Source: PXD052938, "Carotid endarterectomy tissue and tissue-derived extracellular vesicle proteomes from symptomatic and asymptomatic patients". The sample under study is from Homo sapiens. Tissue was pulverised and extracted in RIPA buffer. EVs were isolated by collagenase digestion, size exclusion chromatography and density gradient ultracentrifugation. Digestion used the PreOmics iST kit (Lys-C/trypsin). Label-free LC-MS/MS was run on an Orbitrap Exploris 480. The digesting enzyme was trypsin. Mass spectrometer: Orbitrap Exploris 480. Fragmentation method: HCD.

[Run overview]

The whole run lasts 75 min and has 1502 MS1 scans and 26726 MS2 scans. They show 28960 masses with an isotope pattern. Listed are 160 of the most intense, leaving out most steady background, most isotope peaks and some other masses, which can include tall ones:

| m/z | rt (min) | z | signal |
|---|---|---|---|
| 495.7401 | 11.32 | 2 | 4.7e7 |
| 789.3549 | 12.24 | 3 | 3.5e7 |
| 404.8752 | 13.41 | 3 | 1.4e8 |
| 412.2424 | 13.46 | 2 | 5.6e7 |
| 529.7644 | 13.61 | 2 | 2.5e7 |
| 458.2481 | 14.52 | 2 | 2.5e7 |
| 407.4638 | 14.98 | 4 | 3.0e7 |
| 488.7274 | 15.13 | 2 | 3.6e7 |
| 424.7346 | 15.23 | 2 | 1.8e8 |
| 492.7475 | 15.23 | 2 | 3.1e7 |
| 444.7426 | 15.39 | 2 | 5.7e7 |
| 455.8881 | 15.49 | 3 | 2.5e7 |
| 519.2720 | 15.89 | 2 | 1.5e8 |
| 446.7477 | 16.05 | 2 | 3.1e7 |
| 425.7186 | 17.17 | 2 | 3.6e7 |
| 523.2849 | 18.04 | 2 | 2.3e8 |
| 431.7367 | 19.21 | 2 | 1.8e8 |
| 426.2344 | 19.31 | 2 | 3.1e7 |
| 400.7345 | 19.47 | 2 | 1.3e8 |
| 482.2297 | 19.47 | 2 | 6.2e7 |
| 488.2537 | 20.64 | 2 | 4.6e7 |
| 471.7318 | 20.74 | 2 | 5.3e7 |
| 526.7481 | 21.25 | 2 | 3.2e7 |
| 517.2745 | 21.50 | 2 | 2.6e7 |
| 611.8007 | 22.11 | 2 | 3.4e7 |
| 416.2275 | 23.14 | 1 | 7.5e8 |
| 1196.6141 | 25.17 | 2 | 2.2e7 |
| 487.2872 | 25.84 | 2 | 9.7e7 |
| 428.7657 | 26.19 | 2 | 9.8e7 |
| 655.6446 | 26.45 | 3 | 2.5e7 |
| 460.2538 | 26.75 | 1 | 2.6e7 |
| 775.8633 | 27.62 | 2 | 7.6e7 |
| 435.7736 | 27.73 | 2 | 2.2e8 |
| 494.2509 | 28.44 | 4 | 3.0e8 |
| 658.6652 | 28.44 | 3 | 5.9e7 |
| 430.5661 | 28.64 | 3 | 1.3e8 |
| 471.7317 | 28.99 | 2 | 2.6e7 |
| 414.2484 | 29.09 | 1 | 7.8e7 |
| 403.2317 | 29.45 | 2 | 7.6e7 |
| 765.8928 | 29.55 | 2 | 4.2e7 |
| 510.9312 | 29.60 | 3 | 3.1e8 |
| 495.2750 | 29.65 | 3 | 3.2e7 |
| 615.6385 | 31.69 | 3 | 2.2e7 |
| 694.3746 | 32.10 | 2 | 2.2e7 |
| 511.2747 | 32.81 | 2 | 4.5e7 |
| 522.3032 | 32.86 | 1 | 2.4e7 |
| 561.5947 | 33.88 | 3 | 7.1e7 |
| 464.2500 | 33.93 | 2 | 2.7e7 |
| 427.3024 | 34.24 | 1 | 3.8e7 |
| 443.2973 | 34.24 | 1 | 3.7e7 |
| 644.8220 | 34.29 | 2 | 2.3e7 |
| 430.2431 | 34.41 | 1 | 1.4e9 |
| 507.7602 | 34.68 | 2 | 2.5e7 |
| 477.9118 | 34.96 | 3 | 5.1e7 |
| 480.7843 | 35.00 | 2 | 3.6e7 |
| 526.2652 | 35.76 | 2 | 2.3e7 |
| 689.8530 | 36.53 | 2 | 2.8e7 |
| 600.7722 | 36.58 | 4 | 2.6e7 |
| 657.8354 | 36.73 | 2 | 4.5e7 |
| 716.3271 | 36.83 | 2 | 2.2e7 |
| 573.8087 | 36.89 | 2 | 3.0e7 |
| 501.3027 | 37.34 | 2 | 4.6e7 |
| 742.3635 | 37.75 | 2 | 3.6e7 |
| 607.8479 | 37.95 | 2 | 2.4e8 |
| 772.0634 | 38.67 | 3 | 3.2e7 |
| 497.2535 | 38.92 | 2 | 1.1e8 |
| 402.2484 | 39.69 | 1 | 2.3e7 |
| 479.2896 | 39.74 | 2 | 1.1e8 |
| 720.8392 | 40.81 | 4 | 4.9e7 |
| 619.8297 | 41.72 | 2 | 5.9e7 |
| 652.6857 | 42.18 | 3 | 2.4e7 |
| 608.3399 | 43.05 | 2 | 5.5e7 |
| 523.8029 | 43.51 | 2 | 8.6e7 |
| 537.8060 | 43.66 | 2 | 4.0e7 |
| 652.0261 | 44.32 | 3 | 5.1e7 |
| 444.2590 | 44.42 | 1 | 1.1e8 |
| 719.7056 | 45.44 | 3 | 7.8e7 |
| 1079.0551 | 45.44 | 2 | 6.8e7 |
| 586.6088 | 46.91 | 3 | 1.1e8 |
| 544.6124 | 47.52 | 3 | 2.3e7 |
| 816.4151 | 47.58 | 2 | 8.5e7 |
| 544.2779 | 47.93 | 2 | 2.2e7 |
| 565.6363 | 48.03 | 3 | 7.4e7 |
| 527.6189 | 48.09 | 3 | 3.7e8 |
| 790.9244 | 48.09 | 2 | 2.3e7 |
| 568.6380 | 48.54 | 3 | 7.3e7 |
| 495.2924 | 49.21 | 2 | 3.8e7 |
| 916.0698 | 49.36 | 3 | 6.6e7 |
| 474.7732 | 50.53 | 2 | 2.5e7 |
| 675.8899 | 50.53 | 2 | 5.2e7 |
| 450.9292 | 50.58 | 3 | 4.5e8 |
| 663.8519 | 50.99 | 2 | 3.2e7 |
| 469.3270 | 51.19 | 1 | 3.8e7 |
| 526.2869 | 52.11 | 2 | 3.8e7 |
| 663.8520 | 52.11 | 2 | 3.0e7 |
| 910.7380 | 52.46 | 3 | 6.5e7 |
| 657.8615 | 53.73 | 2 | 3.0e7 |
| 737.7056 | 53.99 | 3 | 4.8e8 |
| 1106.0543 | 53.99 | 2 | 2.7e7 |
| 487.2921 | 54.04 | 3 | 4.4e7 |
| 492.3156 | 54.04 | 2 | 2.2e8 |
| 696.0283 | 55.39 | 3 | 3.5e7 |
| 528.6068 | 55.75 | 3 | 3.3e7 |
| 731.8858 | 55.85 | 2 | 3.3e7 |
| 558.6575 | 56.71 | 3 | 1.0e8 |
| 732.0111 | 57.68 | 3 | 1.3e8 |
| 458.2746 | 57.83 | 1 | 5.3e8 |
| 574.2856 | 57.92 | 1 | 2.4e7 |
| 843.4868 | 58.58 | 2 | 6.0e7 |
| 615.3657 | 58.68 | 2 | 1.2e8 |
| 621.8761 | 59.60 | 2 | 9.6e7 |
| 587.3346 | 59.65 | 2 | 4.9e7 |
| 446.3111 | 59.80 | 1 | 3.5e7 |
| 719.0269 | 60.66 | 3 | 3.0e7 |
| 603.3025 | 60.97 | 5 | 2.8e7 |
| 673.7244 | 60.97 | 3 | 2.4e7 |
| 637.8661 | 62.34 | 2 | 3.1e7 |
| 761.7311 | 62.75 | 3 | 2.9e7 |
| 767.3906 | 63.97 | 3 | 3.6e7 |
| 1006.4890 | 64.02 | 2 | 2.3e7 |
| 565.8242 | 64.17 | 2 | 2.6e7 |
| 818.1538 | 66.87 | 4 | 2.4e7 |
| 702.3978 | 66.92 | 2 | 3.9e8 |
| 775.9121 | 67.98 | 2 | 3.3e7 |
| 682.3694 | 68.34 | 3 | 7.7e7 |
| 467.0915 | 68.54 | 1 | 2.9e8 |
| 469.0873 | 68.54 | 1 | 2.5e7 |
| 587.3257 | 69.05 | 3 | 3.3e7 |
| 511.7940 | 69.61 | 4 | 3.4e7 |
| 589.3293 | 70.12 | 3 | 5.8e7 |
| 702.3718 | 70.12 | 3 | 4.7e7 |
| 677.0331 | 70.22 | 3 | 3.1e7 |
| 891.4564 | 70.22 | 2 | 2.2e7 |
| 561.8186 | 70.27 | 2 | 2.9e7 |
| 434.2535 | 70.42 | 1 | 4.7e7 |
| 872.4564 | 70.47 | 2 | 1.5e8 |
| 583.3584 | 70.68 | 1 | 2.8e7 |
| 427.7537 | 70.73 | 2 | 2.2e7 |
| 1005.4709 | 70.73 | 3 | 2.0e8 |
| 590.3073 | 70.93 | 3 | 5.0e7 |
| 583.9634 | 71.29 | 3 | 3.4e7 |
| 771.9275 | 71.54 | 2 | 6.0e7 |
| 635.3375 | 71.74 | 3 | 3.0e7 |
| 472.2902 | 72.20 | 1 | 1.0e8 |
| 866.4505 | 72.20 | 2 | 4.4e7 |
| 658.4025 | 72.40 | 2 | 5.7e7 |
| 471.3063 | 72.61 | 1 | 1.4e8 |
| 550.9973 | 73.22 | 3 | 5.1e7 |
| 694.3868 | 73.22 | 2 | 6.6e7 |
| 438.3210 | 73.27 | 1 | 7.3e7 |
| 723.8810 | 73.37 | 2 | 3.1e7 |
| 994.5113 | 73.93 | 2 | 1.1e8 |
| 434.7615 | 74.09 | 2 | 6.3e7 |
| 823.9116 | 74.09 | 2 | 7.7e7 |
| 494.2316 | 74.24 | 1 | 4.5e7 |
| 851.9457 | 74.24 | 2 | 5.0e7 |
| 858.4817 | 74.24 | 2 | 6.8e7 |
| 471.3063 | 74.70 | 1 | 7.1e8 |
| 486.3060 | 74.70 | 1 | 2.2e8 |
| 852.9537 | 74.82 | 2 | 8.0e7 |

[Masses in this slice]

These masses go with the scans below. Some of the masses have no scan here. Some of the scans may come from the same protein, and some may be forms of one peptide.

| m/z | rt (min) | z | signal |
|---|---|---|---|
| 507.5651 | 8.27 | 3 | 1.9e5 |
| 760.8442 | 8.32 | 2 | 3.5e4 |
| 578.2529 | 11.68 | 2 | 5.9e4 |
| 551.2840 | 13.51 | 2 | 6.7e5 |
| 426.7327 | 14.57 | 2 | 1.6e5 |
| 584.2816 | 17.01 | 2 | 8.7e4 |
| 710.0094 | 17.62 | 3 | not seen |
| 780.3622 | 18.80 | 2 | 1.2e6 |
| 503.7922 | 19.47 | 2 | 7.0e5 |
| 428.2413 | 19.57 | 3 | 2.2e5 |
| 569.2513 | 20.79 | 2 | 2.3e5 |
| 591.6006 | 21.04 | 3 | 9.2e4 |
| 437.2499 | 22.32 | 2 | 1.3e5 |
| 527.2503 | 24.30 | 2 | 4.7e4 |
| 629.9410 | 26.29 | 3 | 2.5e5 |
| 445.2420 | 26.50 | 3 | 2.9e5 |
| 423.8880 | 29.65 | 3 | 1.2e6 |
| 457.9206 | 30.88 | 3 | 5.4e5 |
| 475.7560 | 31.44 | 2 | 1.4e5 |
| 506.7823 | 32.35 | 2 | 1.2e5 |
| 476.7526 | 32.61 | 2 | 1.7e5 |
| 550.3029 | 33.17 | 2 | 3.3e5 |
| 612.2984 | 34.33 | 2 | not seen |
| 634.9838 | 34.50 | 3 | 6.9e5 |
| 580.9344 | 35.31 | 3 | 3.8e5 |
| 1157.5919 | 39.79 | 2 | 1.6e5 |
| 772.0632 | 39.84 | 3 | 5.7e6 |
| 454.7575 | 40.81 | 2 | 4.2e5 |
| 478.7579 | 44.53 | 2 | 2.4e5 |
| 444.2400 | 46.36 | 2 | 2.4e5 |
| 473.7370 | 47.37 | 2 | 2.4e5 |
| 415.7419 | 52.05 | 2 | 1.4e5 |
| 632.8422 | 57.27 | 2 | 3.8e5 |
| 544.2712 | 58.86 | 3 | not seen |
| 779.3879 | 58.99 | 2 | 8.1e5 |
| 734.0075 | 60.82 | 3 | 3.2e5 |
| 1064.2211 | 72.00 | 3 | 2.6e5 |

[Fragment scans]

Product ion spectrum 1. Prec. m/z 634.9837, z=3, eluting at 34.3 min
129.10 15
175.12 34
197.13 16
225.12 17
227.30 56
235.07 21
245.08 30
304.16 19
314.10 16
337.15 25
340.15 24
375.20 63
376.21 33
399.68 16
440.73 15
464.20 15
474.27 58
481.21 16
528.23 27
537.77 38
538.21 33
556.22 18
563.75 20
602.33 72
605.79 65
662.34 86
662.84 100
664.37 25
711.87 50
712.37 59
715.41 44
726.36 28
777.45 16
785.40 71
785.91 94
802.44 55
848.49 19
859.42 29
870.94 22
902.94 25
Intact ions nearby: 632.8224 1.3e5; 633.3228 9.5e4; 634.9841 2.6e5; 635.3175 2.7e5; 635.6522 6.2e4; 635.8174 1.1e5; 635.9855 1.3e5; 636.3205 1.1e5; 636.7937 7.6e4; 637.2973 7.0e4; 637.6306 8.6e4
Call: VSM(ox)FVLGTGDEPPPERR
Estimated confidence: 90%
Interpreted peaks:
y1+: 175.12
y6++: 376.21
y7++: 440.73
b4+: 481.21
y11++: 605.79
y12++: 662.34
y12++ isotope: 662.84
y13++: 711.87
y13++ isotope: 712.37
y14++: 785.40
y14++ isotope: 785.91

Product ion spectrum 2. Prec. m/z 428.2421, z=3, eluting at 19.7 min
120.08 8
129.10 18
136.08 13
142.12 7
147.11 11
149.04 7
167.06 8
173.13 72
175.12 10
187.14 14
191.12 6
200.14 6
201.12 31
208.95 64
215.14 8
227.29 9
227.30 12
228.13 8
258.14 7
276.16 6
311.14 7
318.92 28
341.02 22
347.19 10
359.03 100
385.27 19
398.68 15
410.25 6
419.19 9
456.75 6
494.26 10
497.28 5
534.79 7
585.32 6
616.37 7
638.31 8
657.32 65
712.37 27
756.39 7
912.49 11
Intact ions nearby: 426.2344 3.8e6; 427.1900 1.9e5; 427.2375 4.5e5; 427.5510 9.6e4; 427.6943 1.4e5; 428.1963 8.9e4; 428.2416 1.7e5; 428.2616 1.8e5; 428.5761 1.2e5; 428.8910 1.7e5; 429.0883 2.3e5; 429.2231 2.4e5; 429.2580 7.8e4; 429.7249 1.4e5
Call: LTGVSISQVNHK
Estimated confidence: 90%
Interpreted peaks:
y1-H2O+: 129.10
y1+: 147.11
a2+: 187.14
b2+: 215.14
y8++: 456.75
y4+: 497.28
y10++: 534.79
y11++: 585.32
y6+: 712.37
y8+: 912.49

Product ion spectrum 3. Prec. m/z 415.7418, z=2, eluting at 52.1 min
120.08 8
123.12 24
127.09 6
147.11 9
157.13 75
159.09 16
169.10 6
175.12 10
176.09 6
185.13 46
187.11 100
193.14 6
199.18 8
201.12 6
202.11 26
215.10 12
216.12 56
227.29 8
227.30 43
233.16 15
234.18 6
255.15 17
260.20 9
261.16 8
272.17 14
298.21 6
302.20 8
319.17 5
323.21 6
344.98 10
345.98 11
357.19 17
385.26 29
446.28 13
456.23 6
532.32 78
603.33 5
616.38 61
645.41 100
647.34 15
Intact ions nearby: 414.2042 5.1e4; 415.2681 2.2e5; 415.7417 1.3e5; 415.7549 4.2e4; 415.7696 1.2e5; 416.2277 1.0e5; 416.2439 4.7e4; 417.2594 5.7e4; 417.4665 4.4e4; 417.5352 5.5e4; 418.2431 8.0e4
Call: DVGIWLK
Estimated confidence: 90%
Interpreted peaks:
y1+: 147.11
imm. W: 159.09
a2+: 187.11
b2+: 215.10
y2+: 260.20
int. GIW: 357.19
y3+: 446.28
y5+: 616.38

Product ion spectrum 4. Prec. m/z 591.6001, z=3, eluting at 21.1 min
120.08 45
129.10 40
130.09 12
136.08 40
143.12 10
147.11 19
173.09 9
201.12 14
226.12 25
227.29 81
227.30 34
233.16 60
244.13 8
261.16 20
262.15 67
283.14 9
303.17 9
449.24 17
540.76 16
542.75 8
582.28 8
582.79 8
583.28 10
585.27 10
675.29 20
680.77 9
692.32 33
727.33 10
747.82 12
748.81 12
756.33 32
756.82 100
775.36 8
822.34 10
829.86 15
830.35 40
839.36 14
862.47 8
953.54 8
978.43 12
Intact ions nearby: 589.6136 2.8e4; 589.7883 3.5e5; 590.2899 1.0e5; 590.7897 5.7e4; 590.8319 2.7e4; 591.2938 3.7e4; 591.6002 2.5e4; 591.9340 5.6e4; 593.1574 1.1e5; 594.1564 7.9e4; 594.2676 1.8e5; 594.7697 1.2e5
Call: IFYN(deam)QQNHYDGSTGK
Estimated confidence: 55%
Competing matches: IFYNQ(deam)QNHYDGSTGK (20%); IFYNQQ(deam)NHYDGSTGK (15%)
Too few site-determining ions to place the modification firmly.
Interpreted peaks for the first candidate:
imm. F: 120.08
y1-H2O+: 129.10
y1-NH3+: 130.09
imm. Y: 136.08
y1+: 147.11
a2+: 233.16
b2+: 261.16
y5+: 449.24
y12++: 675.29
y7+: 727.33
y13-H2O++: 747.82
y13++: 756.82
y14++: 830.35
y9+: 978.43

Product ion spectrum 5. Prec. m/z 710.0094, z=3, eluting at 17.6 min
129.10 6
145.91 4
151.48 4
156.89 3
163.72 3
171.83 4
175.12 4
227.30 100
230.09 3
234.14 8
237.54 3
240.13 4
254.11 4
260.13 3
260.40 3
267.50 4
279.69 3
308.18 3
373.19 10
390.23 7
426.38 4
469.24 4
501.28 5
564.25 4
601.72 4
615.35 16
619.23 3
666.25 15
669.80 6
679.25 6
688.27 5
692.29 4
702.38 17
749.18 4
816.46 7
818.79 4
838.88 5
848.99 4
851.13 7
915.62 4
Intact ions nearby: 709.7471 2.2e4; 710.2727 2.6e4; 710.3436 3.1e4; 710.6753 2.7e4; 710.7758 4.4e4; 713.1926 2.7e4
Call: KQPSSPSGEGDGGELSPQGVSK
Estimated confidence: 60%
Interpreted peaks:
y1-H2O+: 129.10
y2+: 234.14
b2-NH3+: 240.13
y6++: 308.18
y4+: 390.23
int. PQGVS: 469.24
b12++: 564.25
y6+: 615.35
y7+: 702.38

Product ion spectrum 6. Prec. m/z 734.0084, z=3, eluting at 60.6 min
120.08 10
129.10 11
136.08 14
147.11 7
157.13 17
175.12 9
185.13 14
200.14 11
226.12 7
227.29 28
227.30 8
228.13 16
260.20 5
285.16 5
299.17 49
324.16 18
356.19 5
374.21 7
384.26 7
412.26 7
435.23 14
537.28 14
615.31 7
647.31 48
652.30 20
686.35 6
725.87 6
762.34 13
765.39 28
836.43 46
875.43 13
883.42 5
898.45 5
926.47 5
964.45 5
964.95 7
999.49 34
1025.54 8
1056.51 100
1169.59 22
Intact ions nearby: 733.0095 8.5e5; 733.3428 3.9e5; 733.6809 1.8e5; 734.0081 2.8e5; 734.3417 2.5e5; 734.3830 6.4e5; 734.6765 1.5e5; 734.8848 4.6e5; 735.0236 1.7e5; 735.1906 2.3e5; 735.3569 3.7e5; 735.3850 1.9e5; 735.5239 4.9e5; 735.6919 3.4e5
Call: GSQYWRFEDGVLDPDYPR
Estimated confidence: 90%
Interpreted peaks:
imm. F: 120.08
imm. Y: 136.08
y1+: 175.12
y5++: 324.16
y3+: 435.23
y5+: 647.31
y6+: 762.34
y7+: 875.43
y15++: 964.45
y15++ isotope: 964.95
Probably mixed in: ALNLGYALDYAQR, charge 2, m/z 734.38; its peaks: b2+ 185.13, b3+ 299.17, y3+ 374.21, b4+ 412.26, y4+ 537.28, y5+ 652.30, y6+ 765.39, y7+ 836.43, y8+ 999.49, y9+ 1056.51, y10+ 1169.59

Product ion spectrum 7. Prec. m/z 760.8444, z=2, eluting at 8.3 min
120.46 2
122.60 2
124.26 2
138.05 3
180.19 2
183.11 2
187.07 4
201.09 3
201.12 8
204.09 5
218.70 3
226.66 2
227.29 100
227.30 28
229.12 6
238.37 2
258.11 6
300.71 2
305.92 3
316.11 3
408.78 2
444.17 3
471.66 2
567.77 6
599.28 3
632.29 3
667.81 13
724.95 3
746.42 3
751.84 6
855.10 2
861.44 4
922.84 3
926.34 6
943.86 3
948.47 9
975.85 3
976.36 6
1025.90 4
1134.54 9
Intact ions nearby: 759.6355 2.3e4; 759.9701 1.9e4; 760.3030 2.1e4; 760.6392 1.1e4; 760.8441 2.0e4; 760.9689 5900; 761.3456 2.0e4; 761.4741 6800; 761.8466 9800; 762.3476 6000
Call: ADAEGESDLENSRK
Estimated confidence: 99%
Interpreted peaks:
b2+: 187.07
b3+: 258.11
int. DAE: 316.11
b5+: 444.17
y10++: 567.77
y11++: 632.29
y12++: 667.81
y6+: 746.42
p-H2O++: 751.84
y7+: 861.44
y8+: 948.47
y10+: 1134.54

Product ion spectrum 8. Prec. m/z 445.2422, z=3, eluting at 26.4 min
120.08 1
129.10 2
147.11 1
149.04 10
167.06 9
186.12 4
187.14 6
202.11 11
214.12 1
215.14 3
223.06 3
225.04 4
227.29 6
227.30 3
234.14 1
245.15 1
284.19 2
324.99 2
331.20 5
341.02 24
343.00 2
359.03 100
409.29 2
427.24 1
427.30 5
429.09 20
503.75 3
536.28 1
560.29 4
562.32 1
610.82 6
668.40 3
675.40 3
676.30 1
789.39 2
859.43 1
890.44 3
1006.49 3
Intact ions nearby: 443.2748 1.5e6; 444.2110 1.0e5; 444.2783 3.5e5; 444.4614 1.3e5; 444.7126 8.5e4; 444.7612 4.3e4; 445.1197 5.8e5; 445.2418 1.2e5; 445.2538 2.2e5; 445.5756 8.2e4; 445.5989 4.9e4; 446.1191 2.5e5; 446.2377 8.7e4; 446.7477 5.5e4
Call: ITIFQERDPSK
Estimated confidence: 90%
Interpreted peaks:
imm. F: 120.08
y1-H2O+: 129.10
y1+: 147.11
a2+: 187.14
b2+: 215.14
y2+: 234.14
y3+: 331.20
y8++: 503.75
y9++: 560.29
y10++: 610.82
y7+: 859.43
y8+: 1006.49

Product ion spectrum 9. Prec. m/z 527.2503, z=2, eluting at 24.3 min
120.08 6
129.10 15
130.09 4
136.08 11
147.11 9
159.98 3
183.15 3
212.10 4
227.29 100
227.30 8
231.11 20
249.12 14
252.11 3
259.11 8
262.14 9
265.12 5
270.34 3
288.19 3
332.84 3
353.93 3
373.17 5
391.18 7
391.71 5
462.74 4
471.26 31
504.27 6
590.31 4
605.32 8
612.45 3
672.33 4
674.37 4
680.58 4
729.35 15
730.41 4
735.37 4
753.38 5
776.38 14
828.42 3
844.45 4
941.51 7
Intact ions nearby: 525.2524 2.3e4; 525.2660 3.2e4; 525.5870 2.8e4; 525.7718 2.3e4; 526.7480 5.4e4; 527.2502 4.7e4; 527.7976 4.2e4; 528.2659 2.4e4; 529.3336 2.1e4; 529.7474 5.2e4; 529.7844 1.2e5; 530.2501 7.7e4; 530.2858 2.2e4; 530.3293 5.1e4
Call: no peptide assigned

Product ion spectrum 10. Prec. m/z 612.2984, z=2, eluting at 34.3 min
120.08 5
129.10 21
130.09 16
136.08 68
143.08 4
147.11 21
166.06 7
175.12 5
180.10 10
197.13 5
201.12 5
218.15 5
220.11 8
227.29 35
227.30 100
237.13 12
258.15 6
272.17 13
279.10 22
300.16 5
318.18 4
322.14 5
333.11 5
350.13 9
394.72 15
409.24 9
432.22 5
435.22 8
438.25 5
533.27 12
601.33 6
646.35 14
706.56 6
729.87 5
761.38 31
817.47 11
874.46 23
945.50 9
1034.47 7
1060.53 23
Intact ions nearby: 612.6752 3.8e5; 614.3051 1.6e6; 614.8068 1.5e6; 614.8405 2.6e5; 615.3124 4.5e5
Call: unassigned

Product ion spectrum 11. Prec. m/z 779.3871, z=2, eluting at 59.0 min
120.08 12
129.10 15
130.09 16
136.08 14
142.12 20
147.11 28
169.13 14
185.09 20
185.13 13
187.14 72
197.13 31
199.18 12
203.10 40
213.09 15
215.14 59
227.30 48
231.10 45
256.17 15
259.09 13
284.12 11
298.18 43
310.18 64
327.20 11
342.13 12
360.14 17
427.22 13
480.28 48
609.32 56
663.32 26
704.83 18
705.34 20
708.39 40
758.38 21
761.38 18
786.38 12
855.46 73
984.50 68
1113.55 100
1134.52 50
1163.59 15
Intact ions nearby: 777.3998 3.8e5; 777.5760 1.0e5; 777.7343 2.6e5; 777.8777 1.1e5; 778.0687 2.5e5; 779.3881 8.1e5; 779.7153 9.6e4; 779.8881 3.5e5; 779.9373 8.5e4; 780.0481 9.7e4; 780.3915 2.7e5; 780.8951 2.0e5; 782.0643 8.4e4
Call: LTTEEEFVEGIYK
Estimated confidence: 99%
Interpreted peaks:
imm. F: 120.08
y1-H2O+: 129.10
y1-NH3+: 130.09
imm. Y: 136.08
y1+: 147.11
int. TT-H2O: 185.09
a2+: 187.14
b2-H2O+: 197.13
int. TT: 203.10
int. TE-H2O: 213.09
b2+: 215.14
int. TE: 231.10
int. EE: 259.09
b3-H2O+: 298.18
y2+: 310.18
int. TEE-H2O: 342.13
int. TEE: 360.14
b4-H2O+: 427.22
y4+: 480.28
y5+: 609.32
y11-H2O++: 663.32
y6+: 708.39
y7+: 855.46
y8+: 984.50
y9+: 1113.55

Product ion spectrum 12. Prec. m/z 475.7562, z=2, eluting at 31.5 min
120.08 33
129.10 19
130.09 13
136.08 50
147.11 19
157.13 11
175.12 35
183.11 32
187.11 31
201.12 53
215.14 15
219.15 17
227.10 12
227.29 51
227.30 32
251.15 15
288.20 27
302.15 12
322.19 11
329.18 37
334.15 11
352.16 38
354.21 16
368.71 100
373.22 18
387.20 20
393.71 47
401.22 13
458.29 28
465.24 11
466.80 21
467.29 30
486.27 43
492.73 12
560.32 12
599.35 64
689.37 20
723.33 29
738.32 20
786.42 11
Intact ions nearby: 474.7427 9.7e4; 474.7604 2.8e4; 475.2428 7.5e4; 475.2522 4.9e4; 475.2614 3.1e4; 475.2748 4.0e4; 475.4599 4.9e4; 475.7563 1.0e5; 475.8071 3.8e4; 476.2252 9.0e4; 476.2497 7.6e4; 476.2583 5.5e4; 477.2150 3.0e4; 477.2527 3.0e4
Call: DVHLVPDR
Estimated confidence: 99%
Interpreted peaks:
y1+: 175.12
a2+: 187.11
b3-H2O+: 334.15
b3+: 352.16
y6++: 368.71
y3+: 387.20
b4+: 465.24
y4+: 486.27
y5+: 599.35

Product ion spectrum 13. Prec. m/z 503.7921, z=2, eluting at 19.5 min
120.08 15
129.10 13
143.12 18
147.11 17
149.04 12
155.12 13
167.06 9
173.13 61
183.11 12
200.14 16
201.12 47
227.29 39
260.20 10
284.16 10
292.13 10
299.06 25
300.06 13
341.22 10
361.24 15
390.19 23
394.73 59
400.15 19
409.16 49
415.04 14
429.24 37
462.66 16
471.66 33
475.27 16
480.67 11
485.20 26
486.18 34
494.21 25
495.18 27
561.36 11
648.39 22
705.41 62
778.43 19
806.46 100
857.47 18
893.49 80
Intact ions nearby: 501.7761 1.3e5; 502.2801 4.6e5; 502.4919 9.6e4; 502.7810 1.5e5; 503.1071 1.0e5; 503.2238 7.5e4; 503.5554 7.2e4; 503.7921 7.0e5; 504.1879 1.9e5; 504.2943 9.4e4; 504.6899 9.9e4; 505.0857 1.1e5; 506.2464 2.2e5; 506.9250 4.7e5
Call: LSTGSTVTIK
Estimated confidence: 99%
Interpreted peaks:
y1-H2O+: 129.10
y1+: 147.11
a2+: 173.13
b2-H2O+: 183.11
b2+: 201.12
y2+: 260.20
b3-H2O+: 284.16
y3+: 361.24
y8-H2O++: 394.73
y5+: 561.36
y6+: 648.39
y7+: 705.41
y8+: 806.46
y9+: 893.49

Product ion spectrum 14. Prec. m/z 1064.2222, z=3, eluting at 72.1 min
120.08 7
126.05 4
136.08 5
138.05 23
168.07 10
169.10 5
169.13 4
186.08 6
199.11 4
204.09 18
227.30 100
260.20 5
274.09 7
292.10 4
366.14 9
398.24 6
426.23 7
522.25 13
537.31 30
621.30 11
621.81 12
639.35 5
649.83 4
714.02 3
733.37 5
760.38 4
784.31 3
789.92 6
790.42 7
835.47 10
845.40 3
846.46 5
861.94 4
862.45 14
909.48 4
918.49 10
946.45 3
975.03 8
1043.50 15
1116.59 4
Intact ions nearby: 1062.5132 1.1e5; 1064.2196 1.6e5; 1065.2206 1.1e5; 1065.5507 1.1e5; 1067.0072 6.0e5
Call: SGLPAPWISLRGDDTGVLLPTPGEAQDADLK via the M+1 peak
Estimated confidence: 90%
Interpreted peaks:
y2+: 260.20
a5+: 398.24
b5+: 426.23
y10++: 522.25
y12++: 621.30
y12++ isotope: 621.81
b14++: 733.37
y7+: 760.38
b17++: 861.94
b17++ isotope: 862.45
b9+: 909.48
b18++: 918.49
y9+: 946.45
b19++: 975.03
y10+: 1043.50

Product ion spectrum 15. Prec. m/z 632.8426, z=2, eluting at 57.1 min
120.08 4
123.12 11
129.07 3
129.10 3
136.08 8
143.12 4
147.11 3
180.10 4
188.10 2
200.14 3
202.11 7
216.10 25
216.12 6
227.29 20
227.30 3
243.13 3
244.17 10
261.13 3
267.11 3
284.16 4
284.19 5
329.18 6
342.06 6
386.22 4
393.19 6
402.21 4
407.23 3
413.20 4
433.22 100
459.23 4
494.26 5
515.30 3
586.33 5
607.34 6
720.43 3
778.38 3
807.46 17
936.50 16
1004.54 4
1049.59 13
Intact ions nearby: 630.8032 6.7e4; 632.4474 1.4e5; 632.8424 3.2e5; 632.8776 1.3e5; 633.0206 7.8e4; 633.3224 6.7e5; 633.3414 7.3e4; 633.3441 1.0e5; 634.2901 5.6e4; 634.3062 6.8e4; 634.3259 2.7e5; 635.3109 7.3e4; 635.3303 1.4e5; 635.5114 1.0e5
Call: TNLESILSYPK
Estimated confidence: 99%
Interpreted peaks:
y1-H2O+: 129.10
imm. Y: 136.08
y1+: 147.11
a2+: 188.10
b2+: 216.10
y2+: 244.17
b3+: 329.18
y3+: 407.23
y4+: 494.26
y5+: 607.34
y6+: 720.43
y7+: 807.46
y8+: 936.50
y9+: 1049.59

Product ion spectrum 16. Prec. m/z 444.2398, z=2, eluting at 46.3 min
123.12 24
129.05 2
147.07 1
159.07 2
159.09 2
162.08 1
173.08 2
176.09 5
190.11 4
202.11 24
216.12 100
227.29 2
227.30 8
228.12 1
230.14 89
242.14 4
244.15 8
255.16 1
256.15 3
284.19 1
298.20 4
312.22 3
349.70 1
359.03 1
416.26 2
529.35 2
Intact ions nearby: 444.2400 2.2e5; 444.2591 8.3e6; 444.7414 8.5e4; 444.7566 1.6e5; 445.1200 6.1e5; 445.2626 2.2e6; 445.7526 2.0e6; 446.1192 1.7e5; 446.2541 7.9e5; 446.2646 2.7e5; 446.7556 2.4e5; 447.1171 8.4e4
Call: GDWLQLR
Estimated confidence: 90%
Interpreted peaks:
imm. W: 159.09
y5-NH3++: 349.70
y3+: 416.26
y4+: 529.35

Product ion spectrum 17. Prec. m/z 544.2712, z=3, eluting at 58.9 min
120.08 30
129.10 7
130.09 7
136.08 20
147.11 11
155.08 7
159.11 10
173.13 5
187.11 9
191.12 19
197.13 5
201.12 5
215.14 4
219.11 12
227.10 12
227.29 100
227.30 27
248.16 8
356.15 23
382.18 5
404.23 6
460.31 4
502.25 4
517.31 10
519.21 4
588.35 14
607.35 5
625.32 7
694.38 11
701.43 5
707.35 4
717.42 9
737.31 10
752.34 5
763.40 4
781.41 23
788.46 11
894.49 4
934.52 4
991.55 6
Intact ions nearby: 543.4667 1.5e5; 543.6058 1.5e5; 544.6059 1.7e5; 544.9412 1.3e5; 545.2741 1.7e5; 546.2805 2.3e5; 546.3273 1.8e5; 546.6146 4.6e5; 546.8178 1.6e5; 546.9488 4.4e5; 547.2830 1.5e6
Call: AFYPEEISSM(ox)VLTK
Estimated confidence: 99%
Interpreted peaks:
imm. F: 120.08
y1-H2O+: 129.10
y1-NH3+: 130.09
imm. Y: 136.08
y1+: 147.11
a2+: 191.12
b2+: 219.11
y2+: 248.16
int. PEE: 356.15
b3+: 382.18
y4+: 460.31
int. YPEE: 519.21
y5+: 607.35
y11++: 625.32
y6+: 694.38
y7-CH4SO+: 717.42
b6+: 737.31
y7-H2O+: 763.40
y7+: 781.41
y8+: 894.49

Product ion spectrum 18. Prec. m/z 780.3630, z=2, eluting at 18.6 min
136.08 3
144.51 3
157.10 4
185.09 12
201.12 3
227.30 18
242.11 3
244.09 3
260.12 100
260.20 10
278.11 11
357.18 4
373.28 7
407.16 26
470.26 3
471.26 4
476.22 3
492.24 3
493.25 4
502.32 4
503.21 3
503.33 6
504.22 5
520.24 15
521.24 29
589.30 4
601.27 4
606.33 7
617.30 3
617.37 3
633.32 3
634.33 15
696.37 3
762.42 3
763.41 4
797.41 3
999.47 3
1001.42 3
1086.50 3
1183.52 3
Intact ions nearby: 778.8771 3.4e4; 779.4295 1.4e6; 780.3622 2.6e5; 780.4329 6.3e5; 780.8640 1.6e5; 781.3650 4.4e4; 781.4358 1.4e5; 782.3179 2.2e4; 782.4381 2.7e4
Call: VTTVASHTSDSDVPSG
Estimated confidence: 99%
Interpreted peaks:
b2+: 201.12
y3-H2O+: 242.11
y3+: 260.12
b12++: 601.27
b7+: 696.37
b8+: 797.41
b10+: 999.47
y10+: 1001.42
b11+: 1086.50
b12-H2O+: 1183.52

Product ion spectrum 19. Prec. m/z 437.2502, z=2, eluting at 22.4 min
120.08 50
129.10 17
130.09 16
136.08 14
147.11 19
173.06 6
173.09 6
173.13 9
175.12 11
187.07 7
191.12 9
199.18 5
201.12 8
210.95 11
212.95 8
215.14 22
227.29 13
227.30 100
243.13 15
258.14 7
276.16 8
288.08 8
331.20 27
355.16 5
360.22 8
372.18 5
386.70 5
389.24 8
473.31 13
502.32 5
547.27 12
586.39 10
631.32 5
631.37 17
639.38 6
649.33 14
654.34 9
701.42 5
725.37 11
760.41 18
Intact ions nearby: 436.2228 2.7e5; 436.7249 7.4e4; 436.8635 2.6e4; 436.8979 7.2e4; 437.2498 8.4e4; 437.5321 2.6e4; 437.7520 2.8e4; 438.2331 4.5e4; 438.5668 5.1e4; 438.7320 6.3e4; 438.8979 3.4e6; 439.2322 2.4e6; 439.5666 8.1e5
Call: LEEIIEK
Estimated confidence: 90%
Interpreted peaks:
y1-H2O+: 129.10
y1-NH3+: 130.09
y1+: 147.11
a2+: 215.14
b2+: 243.13
y2-H2O+: 258.14
y2+: 276.16
b3+: 372.18
y3+: 389.24
y4+: 502.32
y5+: 631.37
y6+: 760.41

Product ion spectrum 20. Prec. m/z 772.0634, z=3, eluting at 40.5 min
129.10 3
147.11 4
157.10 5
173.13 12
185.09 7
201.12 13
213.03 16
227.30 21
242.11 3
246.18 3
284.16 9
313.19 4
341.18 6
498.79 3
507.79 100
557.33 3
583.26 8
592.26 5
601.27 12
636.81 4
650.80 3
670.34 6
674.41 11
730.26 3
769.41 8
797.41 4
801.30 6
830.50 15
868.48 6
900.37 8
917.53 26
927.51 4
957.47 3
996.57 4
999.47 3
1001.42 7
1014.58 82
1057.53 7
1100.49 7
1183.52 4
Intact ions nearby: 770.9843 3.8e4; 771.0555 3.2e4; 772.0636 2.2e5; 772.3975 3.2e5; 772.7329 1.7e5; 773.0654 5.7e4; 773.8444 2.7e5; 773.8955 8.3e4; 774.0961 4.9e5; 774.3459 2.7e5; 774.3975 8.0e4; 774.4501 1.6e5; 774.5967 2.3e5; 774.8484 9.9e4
Relative to scan 18, the neutral mass is about 754.46 Da heavier. The peaks in common include that scan's b2+, b8+, b10+ and b12++. Shifted by that mass: that scan's y3+ to 1014.58 (y10+ here).
Call: VTTVASHTSDSDVPSGVTEVVVK
Estimated confidence: 99%
Interpreted peaks:
y1-H2O+: 129.10
y1+: 147.11
int. GV: 157.10
y3++: 173.13
int. PS: 185.09
b2+: 201.12
int. PSG: 242.11
y2+: 246.18
b3-H2O+: 284.16
int. VPSG: 341.18
y10-H2O++: 498.79
y10++: 507.79
y11++: 557.33
b12-H2O++: 592.26
b12++: 601.27
b13++: 650.80
y6+: 674.41
b8+: 797.41
y8+: 830.50
y9+: 917.53
y19++: 957.47
y10-H2O+: 996.57
b10+: 999.47
y10+: 1014.58
y21++: 1057.53
b12-H2O+: 1183.52

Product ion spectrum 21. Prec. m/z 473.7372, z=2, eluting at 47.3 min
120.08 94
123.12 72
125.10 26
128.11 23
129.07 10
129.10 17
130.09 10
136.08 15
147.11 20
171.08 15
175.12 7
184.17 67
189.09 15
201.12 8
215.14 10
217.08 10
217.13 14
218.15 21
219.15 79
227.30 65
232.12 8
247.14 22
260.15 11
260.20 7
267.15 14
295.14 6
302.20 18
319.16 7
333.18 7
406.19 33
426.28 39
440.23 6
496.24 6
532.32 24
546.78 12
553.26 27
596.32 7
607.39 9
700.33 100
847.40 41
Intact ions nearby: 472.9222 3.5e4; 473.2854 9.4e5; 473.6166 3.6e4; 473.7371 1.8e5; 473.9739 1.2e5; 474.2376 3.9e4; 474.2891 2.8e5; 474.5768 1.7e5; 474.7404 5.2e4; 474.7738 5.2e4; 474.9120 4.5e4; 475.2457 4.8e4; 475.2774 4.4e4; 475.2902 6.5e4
Call: VFFFSGDK
Estimated confidence: 99%
Interpreted peaks:
imm. F: 120.08
y1-H2O+: 129.10
y1-NH3+: 130.09
y1+: 147.11
a2+: 219.15
b2+: 247.14
int. FF-CO: 267.15
int. FF: 295.14
y3+: 319.16
y4+: 406.19
y5+: 553.26
y6+: 700.33
y7+: 847.40

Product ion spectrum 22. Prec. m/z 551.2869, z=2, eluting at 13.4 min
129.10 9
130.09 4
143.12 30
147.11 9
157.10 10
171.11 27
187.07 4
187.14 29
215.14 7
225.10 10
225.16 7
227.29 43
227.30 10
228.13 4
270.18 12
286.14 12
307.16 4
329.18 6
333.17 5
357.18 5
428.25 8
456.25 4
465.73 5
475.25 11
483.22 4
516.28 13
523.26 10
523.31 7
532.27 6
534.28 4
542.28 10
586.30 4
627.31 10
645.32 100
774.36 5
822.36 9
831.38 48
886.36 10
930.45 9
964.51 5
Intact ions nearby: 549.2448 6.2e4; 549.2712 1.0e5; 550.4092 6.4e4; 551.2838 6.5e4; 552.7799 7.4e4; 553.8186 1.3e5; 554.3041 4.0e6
Call: HSTFIPGTNK
Estimated confidence: 90%
Interpreted peaks:
y1-H2O+: 129.10
y1-NH3+: 130.09
y1+: 147.11
b2+: 225.10
y5+: 516.28
p-H2O++: 542.28
b5+: 586.30
y9+: 964.51

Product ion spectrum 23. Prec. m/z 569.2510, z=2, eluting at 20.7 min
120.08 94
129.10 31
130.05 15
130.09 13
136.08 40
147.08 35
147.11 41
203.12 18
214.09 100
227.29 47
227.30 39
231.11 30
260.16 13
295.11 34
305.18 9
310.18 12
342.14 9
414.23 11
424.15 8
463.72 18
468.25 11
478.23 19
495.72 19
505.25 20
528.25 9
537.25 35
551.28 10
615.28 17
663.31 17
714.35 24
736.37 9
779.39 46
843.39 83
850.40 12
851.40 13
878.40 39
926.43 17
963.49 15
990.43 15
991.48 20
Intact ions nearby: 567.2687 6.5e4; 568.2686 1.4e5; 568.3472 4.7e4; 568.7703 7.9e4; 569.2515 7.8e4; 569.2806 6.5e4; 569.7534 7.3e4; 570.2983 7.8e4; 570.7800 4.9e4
Call: FM(ox)EVM(ox)YGTK
Estimated confidence: 99%
Interpreted peaks:
imm. F: 120.08
y1-H2O+: 129.10
y1-NH3+: 130.09
imm. Y: 136.08
y1+: 147.11
b2-CH4SO+: 231.11
b2+: 295.11
y3+: 305.18
b3+: 424.15
y8-CH4SO++: 463.72
y4+: 468.25
y8++: 495.72
p-CH4SO++: 537.25
y5-CH4SO+: 551.28
y5+: 615.28
y6+: 714.35
y7-CH4SO+: 779.39
y7+: 843.39
y8-CH4SO+: 926.43
y8+: 990.43

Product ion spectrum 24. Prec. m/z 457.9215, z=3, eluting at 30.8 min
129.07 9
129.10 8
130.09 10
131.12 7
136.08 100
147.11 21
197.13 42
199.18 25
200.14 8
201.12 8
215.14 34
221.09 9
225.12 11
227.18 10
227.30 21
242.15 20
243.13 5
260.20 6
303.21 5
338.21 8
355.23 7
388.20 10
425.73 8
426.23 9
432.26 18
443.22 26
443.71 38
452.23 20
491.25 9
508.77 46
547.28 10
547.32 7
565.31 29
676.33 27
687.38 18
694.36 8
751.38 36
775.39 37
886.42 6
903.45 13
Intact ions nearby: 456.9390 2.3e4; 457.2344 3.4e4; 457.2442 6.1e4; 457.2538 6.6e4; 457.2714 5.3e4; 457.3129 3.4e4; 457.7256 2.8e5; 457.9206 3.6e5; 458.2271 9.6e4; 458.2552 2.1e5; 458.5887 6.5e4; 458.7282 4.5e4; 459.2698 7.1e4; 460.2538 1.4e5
Call: EILLQVEDERK
Estimated confidence: 99%
Interpreted peaks:
y1-H2O+: 129.10
y1-NH3+: 130.09
y1+: 147.11
int. IL-CO: 199.18
a2+: 215.14
b2-H2O+: 225.12
int. IL: 227.18
int. LQ: 242.15
b2+: 243.13
y2+: 303.21
b3-H2O+: 338.21
int. LLQ: 355.23
y6++: 388.20
y3+: 432.26
y7-H2O++: 443.22
y7-NH3++: 443.71
y7++: 452.23
y8++: 508.77
y4+: 547.28
y9++: 565.31
y5+: 676.33
y6+: 775.39
y7-NH3+: 886.42
y7+: 903.45

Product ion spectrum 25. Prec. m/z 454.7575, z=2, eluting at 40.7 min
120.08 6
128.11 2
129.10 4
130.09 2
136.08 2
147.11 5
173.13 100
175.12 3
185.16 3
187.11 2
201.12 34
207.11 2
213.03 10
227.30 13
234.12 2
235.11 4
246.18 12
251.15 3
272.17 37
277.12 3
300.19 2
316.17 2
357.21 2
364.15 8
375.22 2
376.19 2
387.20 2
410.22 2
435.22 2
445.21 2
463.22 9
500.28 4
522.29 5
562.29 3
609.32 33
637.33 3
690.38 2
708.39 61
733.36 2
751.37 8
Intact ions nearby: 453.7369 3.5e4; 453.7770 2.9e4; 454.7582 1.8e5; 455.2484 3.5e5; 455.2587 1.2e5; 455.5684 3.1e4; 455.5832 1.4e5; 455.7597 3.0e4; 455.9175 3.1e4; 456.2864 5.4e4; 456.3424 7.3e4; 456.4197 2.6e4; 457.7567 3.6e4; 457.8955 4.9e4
Call: SLVSFEVK
Estimated confidence: 99%
Interpreted peaks:
imm. F: 120.08
y1-H2O+: 129.10
y1-NH3+: 130.09
y1+: 147.11
a2+: 173.13
int. VS: 187.11
b2+: 201.12
int. SF-CO: 207.11
int. SF: 235.11
y2+: 246.18
int. FE: 277.12
b3+: 300.19
y3-H2O+: 357.21
int. SFE: 364.15
y3+: 375.22
int. FEV: 376.19
int. VSFE: 463.22
y4+: 522.29
y5+: 609.32
y6-H2O+: 690.38
y6+: 708.39

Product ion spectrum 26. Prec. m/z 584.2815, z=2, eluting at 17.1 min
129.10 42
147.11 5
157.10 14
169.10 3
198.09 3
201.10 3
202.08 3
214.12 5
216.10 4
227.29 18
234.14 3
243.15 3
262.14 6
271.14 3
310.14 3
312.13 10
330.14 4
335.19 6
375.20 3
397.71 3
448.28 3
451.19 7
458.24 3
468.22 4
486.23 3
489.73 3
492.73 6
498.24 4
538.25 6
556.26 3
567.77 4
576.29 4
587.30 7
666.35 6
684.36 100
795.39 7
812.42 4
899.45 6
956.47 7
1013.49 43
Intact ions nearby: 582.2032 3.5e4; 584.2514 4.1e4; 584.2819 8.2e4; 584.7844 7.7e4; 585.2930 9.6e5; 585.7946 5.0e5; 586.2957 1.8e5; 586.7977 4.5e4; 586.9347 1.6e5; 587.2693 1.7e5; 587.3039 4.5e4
Call: TDM(ox)DQIITSK
Estimated confidence: 90%
Interpreted peaks:
y1-H2O+: 129.10
y1+: 147.11
y2+: 234.14
y3+: 335.19
y4+: 448.28

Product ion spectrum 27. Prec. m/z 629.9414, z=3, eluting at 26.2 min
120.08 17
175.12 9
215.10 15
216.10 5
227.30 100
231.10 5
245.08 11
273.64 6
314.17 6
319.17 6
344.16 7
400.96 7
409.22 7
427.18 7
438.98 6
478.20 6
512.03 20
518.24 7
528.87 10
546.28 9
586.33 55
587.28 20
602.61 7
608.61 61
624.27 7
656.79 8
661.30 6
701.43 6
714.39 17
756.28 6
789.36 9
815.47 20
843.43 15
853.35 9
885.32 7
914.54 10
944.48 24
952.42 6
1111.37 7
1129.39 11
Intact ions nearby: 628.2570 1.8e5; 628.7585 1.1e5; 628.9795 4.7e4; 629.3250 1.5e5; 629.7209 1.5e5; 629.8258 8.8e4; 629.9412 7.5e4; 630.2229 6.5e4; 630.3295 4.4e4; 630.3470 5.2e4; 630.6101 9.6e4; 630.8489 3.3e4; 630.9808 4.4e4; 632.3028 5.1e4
Call: (pyro)-QQTHM(ox)LDVM(ox)QDHFSR
Estimated confidence: 99%
Interpreted peaks:
imm. F: 120.08
y1+: 175.12
y4++: 273.64
y3+: 409.22
b7++: 427.18
b4+: 478.20
y8++: 518.24
y4+: 546.28
p-CH4SO+++: 608.61
p-NH3+++: 624.27
y5+: 661.30
y6+: 789.36
b7+: 853.35
b8+: 952.42
Probably mixed in: VDVTEQPGLSGR, charge 2, m/z 629.32; its peaks: b2+ 215.10, b3+ 314.17, y3+ 319.17, y6+ 586.33, y7+ 714.39, y8+ 843.43, y9+ 944.48

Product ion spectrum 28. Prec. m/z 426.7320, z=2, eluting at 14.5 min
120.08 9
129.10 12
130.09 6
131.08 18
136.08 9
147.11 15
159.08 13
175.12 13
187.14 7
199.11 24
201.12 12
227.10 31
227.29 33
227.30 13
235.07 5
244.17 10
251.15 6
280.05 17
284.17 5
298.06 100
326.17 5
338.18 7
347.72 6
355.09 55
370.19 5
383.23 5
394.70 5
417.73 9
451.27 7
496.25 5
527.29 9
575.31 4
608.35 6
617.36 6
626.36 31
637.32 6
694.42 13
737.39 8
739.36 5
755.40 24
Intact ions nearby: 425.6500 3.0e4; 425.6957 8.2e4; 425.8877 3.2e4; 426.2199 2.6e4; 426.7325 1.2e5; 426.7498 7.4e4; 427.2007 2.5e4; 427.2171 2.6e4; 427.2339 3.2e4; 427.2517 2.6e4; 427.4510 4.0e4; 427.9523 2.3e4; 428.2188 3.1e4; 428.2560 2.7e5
Call: KDLFSSR
Estimated confidence: 85%
Interpreted peaks:
imm. F: 120.08
y1+: 175.12
b2-NH3+: 227.10
p-H2O++: 417.73
y4+: 496.25

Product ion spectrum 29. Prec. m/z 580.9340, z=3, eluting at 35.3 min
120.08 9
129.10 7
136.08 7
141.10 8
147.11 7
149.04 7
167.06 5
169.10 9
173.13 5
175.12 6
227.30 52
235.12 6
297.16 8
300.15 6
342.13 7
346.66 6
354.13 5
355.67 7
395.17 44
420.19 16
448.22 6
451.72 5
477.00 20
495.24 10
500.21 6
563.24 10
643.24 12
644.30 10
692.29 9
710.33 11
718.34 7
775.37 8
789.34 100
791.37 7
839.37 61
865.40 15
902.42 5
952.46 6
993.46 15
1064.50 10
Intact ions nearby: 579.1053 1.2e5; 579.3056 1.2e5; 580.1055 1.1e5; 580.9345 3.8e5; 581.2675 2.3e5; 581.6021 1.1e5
Call: PHLM(ox)SQELPEDWDK
Estimated confidence: 98%
Interpreted peaks:
y1-H2O+: 129.10
y1+: 147.11
b2+: 235.12
int. PED: 342.13
b6-H2O++: 346.66
b6++: 355.67
y6++: 395.17
b7++: 420.19
y3+: 448.22
y7++: 451.72
b4+: 495.24
y4+: 563.24
int. PEDWD: 643.24
y5+: 692.29
b6+: 710.33
b7-CH4SO+: 775.37
y6+: 789.34
b7+: 839.37
y7+: 902.42
b8+: 952.46

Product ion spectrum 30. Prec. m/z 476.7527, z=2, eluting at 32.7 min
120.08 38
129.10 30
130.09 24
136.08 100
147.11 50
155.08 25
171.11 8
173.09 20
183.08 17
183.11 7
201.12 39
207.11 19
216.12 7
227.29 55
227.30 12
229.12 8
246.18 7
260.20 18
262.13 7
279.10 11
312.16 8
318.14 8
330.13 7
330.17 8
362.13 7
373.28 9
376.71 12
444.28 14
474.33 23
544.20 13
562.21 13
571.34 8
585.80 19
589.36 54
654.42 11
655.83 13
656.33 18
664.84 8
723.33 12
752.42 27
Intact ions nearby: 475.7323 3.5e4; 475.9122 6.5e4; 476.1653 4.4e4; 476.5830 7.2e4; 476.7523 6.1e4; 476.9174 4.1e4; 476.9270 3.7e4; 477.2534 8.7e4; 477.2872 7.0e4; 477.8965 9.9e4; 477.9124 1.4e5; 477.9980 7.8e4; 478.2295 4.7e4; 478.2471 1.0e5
Call: EAYDTLIK
Estimated confidence: 99%
Interpreted peaks:
y1-H2O+: 129.10
y1-NH3+: 130.09
imm. Y: 136.08
y1+: 147.11
a2+: 173.09
b2-H2O+: 183.08
y2+: 260.20
int. YD: 279.10
int. DTL-H2O: 312.16
int. DTL: 330.17
y3+: 373.28
y6++: 376.71
y4+: 474.33
b5-H2O+: 562.21
y5-H2O+: 571.34
y5+: 589.36
y6+: 752.42

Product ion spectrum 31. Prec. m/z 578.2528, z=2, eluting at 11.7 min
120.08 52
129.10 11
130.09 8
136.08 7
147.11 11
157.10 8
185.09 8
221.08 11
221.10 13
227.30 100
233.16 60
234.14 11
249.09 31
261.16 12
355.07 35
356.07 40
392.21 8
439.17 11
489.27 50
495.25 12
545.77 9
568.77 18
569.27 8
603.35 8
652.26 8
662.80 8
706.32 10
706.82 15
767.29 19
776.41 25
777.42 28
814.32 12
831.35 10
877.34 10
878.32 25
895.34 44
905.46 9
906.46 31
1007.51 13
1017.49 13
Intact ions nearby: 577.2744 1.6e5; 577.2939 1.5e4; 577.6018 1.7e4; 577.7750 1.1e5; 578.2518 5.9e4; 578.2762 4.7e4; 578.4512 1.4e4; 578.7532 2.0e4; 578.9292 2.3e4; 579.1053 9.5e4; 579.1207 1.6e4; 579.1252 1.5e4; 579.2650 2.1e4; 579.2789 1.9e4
Call: FIQDDNM(ox)EK
Estimated confidence: 99%
Interpreted peaks:
imm. F: 120.08
y1-H2O+: 129.10
y1-NH3+: 130.09
y1+: 147.11
a2+: 233.16
b2+: 261.16
y7-H2O++: 439.17
y5+: 652.26
y6+: 767.29
y7-CH4SO+: 831.35
y7-H2O+: 877.34
y7-NH3+: 878.32
y7+: 895.34
Probably mixed in: M(ox)TESSLPSASK, charge 2, m/z 577.27; its peaks: y2+ 234.14, b2+ 249.09, y4+ 392.21, y5+ 489.27, y8+ 776.41, y9+ 905.46

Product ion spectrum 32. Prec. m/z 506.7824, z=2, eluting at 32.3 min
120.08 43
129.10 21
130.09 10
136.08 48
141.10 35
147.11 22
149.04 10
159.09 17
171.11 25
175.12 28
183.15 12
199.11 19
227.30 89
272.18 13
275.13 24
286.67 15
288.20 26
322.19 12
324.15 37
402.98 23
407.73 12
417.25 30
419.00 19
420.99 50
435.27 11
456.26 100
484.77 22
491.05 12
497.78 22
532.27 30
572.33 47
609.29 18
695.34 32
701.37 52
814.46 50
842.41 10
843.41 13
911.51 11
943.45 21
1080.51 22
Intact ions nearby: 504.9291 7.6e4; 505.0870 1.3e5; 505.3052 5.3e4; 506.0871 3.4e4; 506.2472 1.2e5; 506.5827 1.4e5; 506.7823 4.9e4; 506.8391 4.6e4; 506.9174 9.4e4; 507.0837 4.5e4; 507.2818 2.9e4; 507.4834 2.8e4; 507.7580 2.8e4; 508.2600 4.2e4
Call: TPLEHIFR
Estimated confidence: 99%
Interpreted peaks:
imm. F: 120.08
a2+: 171.11
y1+: 175.12
b2+: 199.11
y4++: 286.67
y2+: 322.19
y6++: 407.73
y3+: 435.27
y7++: 456.26
p-H2O++: 497.78
y4+: 572.33
y5+: 701.37
y6+: 814.46
y7+: 911.51

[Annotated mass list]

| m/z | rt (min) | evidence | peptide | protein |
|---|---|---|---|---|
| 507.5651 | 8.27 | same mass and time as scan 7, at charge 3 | ADAEGESDLENSRK | TLN1 |
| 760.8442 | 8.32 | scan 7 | ADAEGESDLENSRK | TLN1 |
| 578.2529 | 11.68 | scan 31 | FIQDDNM(ox)EK | CYP4X1 |
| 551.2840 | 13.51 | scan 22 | HSTFIPGTNK | LPA |
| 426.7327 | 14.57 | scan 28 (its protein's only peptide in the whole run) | KDLFSSR | TRAIP (rests on one peptide) |
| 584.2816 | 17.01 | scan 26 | TDM(ox)DQIITSK | NIBAN2 |
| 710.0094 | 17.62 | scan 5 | KQPSSPSGEGDGGELSPQGVSK (uncertain) | RFTN1, if the peptide is right |
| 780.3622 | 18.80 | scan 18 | VTTVASHTSDSDVPSG | CLU |
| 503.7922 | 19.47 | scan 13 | LSTGSTVTIK | CLC |
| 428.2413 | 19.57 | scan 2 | LTGVSISQVNHK | FLOT1 |
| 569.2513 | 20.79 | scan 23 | FM(ox)EVM(ox)YGTK | ECE1 |
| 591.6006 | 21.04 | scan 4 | IFYN(deam)QQNHYDGSTGK (site uncertain) | ADIPOQ |
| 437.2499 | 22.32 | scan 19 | LEEIIEK | CYP4X1 (or a close relative) |
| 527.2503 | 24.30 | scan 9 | not assigned | - |
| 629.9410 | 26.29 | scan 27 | (pyro)-QQTHM(ox)LDVM(ox)QDHFSR | CLU |
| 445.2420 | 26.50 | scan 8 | ITIFQERDPSK | GAPDH |
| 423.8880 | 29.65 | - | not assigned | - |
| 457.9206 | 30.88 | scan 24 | EILLQVEDERK | MYH11 |
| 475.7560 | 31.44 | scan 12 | DVHLVPDR | CFH |
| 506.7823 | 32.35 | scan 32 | TPLEHIFR | RFTN1 |
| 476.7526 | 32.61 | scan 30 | EAYDTLIK | FAS |
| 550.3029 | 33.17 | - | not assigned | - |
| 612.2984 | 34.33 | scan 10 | not assigned | - |
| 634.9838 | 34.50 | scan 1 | VSM(ox)FVLGTGDEPPPERR | MYOF |
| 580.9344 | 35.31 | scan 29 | PHLM(ox)SQELPEDWDK | P4HB |
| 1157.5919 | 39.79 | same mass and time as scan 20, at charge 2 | VTTVASHTSDSDVPSGVTEVVVK | CLU |
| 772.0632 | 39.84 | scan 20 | VTTVASHTSDSDVPSGVTEVVVK | CLU |
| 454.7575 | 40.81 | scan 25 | SLVSFEVK | ITGA8 |
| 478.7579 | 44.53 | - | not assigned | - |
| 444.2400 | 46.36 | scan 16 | GDWLQLR | ART4 |
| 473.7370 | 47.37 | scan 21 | VFFFSGDK | VTN |
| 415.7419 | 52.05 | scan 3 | DVGIWLK | LEMD2 |
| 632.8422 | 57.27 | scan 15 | TNLESILSYPK | SERPING1 |
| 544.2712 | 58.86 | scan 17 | AFYPEEISSM(ox)VLTK | HSPA1A (or a close relative) |
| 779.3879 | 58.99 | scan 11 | LTTEEEFVEGIYK | TTR |
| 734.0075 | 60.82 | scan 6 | GSQYWRFEDGVLDPDYPR | VTN |
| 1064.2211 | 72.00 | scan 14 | SGLPAPWISLRGDDTGVLLPTPGEAQDADLK via the M+1 peak | FCGRT |

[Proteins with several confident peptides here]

- Scans 6 and 21: 2 peptides of Vitronectin (VTN, P04004). These scans cover residues 224-241 and 436-443 of its 478 residues.
- Scans 18, 20 and 27: 3 peptides of Clusterin (CLU, P10909). These scans cover residues 168-182 and 386-408 of its 449 residues.
- Scans 19 and 31: 2 peptides of Cytochrome P450 4X1 (CYP4X1, Q8N118). These scans cover residues 60-75 of its 509 residues. 1 of the peptides could also come from a close relative.